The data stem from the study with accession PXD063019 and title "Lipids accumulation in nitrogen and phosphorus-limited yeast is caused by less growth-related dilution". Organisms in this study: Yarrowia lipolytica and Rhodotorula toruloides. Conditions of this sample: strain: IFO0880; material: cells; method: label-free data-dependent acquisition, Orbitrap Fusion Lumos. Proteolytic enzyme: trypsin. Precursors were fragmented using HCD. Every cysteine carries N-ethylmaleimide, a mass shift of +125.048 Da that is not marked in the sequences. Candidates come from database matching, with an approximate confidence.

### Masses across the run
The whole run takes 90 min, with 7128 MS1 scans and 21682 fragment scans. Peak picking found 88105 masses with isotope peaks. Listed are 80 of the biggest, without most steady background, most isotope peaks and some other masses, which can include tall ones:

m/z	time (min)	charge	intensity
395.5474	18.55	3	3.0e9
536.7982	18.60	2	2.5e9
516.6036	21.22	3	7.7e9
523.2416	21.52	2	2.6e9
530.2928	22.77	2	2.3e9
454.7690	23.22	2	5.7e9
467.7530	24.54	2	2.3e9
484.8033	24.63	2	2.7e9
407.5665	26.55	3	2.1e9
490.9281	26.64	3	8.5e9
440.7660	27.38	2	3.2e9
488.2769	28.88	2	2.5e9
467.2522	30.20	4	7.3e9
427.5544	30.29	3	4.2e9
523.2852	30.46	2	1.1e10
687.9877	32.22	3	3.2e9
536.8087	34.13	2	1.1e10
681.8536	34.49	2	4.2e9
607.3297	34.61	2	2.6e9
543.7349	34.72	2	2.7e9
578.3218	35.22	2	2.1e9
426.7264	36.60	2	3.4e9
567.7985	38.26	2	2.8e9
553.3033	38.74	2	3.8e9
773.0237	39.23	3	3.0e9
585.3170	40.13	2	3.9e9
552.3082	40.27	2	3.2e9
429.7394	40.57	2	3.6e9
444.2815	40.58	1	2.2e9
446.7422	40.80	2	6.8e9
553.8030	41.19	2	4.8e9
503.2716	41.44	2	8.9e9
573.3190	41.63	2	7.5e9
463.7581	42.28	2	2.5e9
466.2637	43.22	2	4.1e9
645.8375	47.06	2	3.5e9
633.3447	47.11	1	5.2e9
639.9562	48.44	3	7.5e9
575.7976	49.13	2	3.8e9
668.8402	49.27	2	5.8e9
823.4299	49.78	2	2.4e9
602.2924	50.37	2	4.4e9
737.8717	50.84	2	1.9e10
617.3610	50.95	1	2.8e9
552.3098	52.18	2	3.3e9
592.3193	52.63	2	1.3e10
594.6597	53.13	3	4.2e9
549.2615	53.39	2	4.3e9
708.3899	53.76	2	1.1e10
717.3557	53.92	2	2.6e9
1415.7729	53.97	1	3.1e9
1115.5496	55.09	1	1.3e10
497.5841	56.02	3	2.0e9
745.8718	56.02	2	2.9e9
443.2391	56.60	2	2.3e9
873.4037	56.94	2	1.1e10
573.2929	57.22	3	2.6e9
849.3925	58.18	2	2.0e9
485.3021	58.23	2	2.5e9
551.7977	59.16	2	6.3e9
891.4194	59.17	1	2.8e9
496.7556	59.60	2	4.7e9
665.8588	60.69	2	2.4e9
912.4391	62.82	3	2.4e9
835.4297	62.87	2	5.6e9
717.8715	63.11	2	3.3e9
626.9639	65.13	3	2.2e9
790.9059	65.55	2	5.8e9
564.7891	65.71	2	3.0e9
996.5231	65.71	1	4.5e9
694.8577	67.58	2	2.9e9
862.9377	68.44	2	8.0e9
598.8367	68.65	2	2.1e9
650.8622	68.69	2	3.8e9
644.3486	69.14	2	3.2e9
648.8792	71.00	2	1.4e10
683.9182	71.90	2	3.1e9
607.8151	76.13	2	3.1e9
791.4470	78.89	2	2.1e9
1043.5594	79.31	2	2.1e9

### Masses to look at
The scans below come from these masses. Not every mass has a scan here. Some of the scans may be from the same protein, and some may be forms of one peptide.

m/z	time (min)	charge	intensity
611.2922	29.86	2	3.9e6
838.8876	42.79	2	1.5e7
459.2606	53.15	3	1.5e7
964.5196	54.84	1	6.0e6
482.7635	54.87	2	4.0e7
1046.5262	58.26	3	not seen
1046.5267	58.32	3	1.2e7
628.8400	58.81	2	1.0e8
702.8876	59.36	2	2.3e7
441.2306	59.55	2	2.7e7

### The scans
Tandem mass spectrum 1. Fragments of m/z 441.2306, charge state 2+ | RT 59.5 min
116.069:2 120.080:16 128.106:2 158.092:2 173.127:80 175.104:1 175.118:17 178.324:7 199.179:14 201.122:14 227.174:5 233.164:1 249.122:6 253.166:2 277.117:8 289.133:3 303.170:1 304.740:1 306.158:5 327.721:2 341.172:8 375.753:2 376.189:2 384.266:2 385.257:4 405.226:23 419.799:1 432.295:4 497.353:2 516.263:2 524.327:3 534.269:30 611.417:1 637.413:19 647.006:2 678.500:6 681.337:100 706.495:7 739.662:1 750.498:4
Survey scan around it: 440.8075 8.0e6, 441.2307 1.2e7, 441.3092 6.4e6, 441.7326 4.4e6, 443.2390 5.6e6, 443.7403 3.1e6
Peptide candidates:
1) SLFEVMR, near certain, 99%
Labelled peaks: 681.337 (y5) | 173.127 (a2) | 534.269 (y4) | 405.226 (y3) | 175.118 (y1) | 120.080 (Imm-F) | 201.122 (b2) | 277.117 (int FE) | 341.172 (y5^2) | 249.122 (int FE-28) | 306.158 (y2) | 289.133 (y2-17) | 516.263 (y4-18) | 158.092 (y1-17)

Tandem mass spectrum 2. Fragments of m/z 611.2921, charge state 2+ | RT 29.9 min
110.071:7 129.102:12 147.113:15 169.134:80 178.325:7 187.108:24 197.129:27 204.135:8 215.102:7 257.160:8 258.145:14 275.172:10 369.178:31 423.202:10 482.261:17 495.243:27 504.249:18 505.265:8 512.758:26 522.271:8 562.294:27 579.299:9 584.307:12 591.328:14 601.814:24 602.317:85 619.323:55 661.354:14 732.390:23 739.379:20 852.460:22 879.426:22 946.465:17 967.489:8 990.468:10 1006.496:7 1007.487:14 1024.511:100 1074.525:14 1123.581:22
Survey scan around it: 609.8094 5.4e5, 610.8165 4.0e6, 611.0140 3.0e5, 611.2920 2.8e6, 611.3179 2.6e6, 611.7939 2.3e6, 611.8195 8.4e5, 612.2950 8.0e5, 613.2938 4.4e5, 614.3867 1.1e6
Peptide candidates:
1) DVQM[Oxidation]ADASALGK, near certain, 98%
Labelled peaks: 495.243 (y10-18^2) | 187.108 (a2) | 732.390 (y8) | 879.426 (y9) | 504.249 (y10^2) | 147.113 (y1) | 1007.487 (y10) | 661.354 (y7) | 129.102 (y1-18) | 990.468 (y10-17) | 579.299 (parent-64^2) | 204.135 (y2) | 215.102 (b2)

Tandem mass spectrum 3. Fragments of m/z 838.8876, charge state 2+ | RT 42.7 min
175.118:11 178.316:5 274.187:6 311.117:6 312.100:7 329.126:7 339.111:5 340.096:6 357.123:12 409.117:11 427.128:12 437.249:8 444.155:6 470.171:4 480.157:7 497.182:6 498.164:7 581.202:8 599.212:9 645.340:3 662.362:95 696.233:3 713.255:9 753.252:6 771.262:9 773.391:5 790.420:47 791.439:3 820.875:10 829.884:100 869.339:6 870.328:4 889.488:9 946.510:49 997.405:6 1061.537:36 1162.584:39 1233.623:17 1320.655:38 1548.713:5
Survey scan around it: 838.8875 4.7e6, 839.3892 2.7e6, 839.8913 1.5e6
Peptide candidates:
1) QCSATDGVQPQYVR, near certain, 99%
Labelled peaks: 829.884 (parent-18^2) | 662.362 (y5) | 946.510 (y8) | 790.420 (y6) | 1162.584 (y10) | 1320.655 (y12) | 1061.537 (y9) | 1233.623 (y11) | 427.128 (b3-17) | 357.123 (b2) | 175.118 (y1) | 713.255 (b6-18) | 771.262 (b7-17) | 889.488 (y7) | 599.212 (b5-17) | 437.249 (y3) | 329.126 (a2) | 498.164 (b4-17) | 274.187 (y2) | 340.096 (b2-17) | 997.405 (b9-18) | 444.155 (b3) | 869.339 (b8-18) | 497.182 (b4-18) | 339.111 (b2-18) | 773.391 (y6-17) | 1548.713 (y13) | 870.328 (b8-17) | 645.340 (y5-17)

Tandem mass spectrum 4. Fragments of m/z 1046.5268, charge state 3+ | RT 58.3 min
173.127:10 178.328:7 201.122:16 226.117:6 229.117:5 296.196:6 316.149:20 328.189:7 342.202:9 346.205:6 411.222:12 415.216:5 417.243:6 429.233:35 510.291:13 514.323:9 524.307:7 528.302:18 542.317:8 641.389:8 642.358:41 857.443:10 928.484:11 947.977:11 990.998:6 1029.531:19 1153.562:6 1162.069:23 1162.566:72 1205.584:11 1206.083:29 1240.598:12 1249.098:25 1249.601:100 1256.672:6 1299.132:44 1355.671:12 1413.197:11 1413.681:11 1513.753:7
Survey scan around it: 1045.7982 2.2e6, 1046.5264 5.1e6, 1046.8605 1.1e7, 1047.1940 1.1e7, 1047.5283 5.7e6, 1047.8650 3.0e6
Peptide candidates:
1) ISLDLVSSPSSASPSHSASANLTASQPQAQAK, very likely, 90%
Labelled peaks: 642.358 (y6) | 429.233 (b4) | 1206.083 (y25^2+i) | 1249.098 (y26^2) | 1162.069 (y24^2) | 316.149 (int SLD) | 1029.531 (y10) | 201.122 (b2) | 411.222 (b4-18) | 1240.598 (y26-17^2) | 1205.584 (y25^2) | 928.484 (y9) | 857.443 (y8) | 173.127 (a2) | 342.202 (int LDL) | 514.323 (a5) | 641.389 (b6) | 542.317 (b5) | 524.307 (b5-18) | 328.189 (int DLV) | 296.196 (b3-18) | 990.998 (y20^2) | 346.205 (y3) | 1153.562 (y24-17^2) | 417.243 (y4) | 1256.672 (y12) | 226.117 (int QP) | 415.216 (int DLVS) | 229.117 (int LD)

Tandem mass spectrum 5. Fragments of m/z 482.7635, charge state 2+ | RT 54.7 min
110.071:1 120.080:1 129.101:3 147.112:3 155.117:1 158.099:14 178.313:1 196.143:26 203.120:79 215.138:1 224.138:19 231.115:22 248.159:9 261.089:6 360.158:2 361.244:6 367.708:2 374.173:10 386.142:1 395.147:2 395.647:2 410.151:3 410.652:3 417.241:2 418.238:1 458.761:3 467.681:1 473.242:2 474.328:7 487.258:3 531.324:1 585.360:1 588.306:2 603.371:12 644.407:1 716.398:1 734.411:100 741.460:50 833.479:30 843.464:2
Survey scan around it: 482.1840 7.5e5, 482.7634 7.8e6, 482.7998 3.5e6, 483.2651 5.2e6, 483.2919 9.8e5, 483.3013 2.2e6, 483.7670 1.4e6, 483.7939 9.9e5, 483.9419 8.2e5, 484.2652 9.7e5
Peptide candidates:
1) MVMEIITK, near certain, 99%
Labelled peaks: 734.411 (y6) | 203.120 (a2) | 833.479 (y7) | 231.115 (b2) | 603.371 (y5) | 374.173 (int MEI) | 248.159 (y2) | 474.328 (y4) | 361.244 (y3) | 261.089 (int ME) | 487.258 (int MEII) | 129.101 (y1-18) | 147.112 (y1) | 473.242 (int VMEI) | 367.708 (y6^2) | 360.158 (int VME) | 417.241 (y7^2) | 716.398 (y6-18) | 585.360 (y5-18) | 215.138 (int IT)

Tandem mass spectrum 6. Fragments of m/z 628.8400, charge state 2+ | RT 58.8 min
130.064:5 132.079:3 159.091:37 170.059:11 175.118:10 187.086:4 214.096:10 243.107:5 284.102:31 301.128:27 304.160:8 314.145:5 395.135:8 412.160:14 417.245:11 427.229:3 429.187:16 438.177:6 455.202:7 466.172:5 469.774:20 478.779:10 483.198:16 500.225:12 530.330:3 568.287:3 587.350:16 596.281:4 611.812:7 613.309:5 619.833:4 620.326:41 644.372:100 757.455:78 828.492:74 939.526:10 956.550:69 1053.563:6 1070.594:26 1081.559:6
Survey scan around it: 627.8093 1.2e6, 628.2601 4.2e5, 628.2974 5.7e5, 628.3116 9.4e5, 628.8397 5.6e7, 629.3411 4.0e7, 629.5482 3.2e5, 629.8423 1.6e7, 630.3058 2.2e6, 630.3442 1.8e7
Peptide candidates:
1) WNQALGGIIER, near certain, 99%
Labelled peaks: 644.372 (y6) | 757.455 (y7) | 828.492 (y8) | 956.550 (y9) | 620.326 (parent-17^2) | 159.091 (Imm-W) | 284.102 (b2-17) | 301.128 (b2) | 1070.594 (y10) | 469.774 (y9-18^2) | 429.187 (b3) | 483.198 (b4-17) | 587.350 (y5) | 412.160 (b3-17) | 500.225 (b4) | 417.245 (y3) | 939.526 (y9-17) | 175.118 (y1) | 478.779 (y9^2) | 304.160 (y2) | 1053.563 (y10-17) | 613.309 (b5) | 314.145 (int NQA) | 243.107 (int NQ) | 619.833 (parent-18^2) | 596.281 (b5-17) | 427.229 (int NQAL) | 530.330 (y4)

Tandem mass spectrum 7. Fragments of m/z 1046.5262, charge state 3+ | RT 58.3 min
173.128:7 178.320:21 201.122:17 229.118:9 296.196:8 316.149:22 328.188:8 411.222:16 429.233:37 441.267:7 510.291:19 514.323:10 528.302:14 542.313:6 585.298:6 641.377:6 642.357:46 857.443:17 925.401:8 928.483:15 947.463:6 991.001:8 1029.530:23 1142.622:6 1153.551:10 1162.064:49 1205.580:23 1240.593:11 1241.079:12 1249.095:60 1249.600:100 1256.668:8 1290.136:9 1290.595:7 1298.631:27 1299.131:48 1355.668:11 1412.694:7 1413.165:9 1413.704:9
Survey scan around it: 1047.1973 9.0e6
The same precursor as scan 4 and at about the same time. The peaks in common include that scan's y8, y9, y10, y12, y20^2, y24^2, y25^2 and y26^2.
Peptide candidates:
1) ISLDLVSSPSSASPSHSASANLTASQPQAQAK, very likely, 90%
Labelled peaks: 1249.600 (y26^2+i) | 1249.095 (y26^2) | 1162.064 (y24^2) | 1299.131 (y27^2+i) | 642.357 (y6) | 429.233 (b4) | 1298.631 (y27^2) | 1205.580 (y25^2) | 1029.530 (y10) | 316.149 (int SLD) | 857.443 (y8) | 201.122 (b2) | 411.222 (b4-18) | 928.483 (y9) | 1240.593 (y26-17^2) | 514.323 (a5) | 1153.551 (y24-17^2) | 1290.136 (y27-17^2) | 229.118 (int LD) | 991.001 (y20^2) | 1256.668 (y12) | 328.188 (int DLV) | 296.196 (b3-18) | 441.267 (int LDLV) | 1412.694 (y29^2) | 173.128 (a2) | 1142.622 (y11) | 641.377 (b6) | 947.463 (y19^2) | 542.313 (b5)

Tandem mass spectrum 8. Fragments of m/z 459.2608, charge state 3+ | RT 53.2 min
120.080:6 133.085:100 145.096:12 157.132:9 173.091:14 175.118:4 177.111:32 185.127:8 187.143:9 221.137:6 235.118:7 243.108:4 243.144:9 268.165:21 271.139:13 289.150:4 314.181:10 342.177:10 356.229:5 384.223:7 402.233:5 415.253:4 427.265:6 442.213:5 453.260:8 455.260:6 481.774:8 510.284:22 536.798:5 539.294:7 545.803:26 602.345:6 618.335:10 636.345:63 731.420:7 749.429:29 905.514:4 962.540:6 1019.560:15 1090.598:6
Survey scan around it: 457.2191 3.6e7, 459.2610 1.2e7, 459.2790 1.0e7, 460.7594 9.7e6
Peptide candidates:
1) ALTAALLERDFR, likely, 80%
Labelled peaks: 545.803 (y9^2) | 510.284 (y8^2) | 268.165 (b3-18) | 1019.560 (y8) | 157.132 (a2) | 185.127 (b2) | 453.260 (parent-18^3) | 120.080 (Imm-F) | 1090.598 (y9) | 536.798 (y9-18^2) | 175.118 (y1)

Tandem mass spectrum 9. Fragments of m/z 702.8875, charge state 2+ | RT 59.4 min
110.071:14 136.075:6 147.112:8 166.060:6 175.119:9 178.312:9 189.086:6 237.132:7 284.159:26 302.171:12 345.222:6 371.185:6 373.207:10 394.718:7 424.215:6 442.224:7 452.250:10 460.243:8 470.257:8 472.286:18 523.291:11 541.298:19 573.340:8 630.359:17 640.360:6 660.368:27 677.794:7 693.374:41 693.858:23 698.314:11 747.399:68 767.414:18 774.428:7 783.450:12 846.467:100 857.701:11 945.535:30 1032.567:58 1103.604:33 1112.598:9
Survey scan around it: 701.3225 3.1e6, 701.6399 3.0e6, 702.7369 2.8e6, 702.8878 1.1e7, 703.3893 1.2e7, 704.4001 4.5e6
Peptide candidates:
1) STLASVVSSTPSLR, near certain, 99%
Labelled peaks: 846.467 (y8) | 747.399 (y7) | 1032.567 (y10) | 1103.604 (y11) | 945.535 (y9) | 660.368 (y6) | 284.159 (b3-18) | 541.298 (b6-18) | 472.286 (y4) | 302.171 (b3) | 373.207 (b4) | 175.119 (y1) | 573.340 (y5) | 460.243 (b5) | 442.224 (b5-18) | 640.360 (b7-18) | 189.086 (b2)

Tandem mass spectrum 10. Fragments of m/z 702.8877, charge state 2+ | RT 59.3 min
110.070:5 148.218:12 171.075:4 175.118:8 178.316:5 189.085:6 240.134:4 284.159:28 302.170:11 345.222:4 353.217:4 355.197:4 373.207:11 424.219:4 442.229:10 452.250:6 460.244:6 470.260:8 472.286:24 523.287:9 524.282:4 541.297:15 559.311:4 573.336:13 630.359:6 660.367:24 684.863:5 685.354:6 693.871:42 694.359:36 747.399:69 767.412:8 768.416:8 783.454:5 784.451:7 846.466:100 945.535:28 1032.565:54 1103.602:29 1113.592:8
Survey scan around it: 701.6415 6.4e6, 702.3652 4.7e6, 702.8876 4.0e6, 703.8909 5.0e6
Same precursor as scan 9 and at about the same time. Recurring here: that scan's y4, y5, y6, y7, y8, y9, y10 and y11.
Peptide candidates:
1) STLASVVSSTPSLR, near certain, 99%
Labelled peaks: 846.466 (y8) | 747.399 (y7) | 1032.565 (y10) | 1103.602 (y11) | 945.535 (y9) | 284.159 (b3-18) | 472.286 (y4) | 660.367 (y6) | 541.297 (b6-18) | 573.336 (y5) | 373.207 (b4) | 302.170 (b3) | 442.229 (b5-18) | 175.118 (y1) | 460.244 (b5) | 189.085 (b2) | 355.197 (b4-18) | 559.311 (b6) | 171.075 (b2-18)

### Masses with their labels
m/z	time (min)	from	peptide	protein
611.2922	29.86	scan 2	DVQM[Oxidation]ADASALGK	Small nuclear ribonucleoprotein (A0A511KDF1)
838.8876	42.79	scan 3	QCSATDGVQPQYVR	Small nuclear ribonucleoprotein (A0A511KDF1)
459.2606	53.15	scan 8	ALTAALLERDFR (uncertain)	a variant or close relative of U6 small nuclear RNA (adenine-(43)-N(6))-methyltransferase (A0A2S9ZZ61), if the peptide is right
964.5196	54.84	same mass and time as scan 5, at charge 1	MVMEIITK	Small nuclear ribonucleoprotein (A0A511KDF1)
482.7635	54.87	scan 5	MVMEIITK	Small nuclear ribonucleoprotein (A0A511KDF1)
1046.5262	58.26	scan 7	ISLDLVSSPSSASPSHSASANLTASQPQAQAK	U6 small nuclear RNA (adenine-(43)-N(6))-methyltransferase (A0A2S9ZZ61)
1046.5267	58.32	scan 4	ISLDLVSSPSSASPSHSASANLTASQPQAQAK	U6 small nuclear RNA (adenine-(43)-N(6))-methyltransferase (A0A2S9ZZ61)
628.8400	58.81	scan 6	WNQALGGIIER	Glycolipid transfer protein domain-containing protein (A0A2T0ABY6)
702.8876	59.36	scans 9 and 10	STLASVVSSTPSLR	BY PROTMAP: gi|647395945|emb|CDR37871.1| RHTO0S03e00496g1_1 [Rhodosporidium toruloides] (A0A0K3CIN2)
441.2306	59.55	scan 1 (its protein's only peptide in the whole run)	SLFEVMR	BY PROTMAP: gi|472583875|gb|EMS21491.1| ARID/BRIGHT DNA-binding domain containing protein [Rhodosporidium toruloides NP11] gi|647403639|emb|CDR49728.1| RHTO0S31e00254g1_1 [Rhodosporidium toruloides] (A0A0K3CRP0) (rests on one peptide)

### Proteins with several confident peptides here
- Scans 2, 3 and 5: 3 peptides of Small nuclear ribonucleoprotein (Rt10032_c05g2427, A0A511KDF1). These scans cover residues 191-202, 705-718 and 778-785 of its 1217 residues.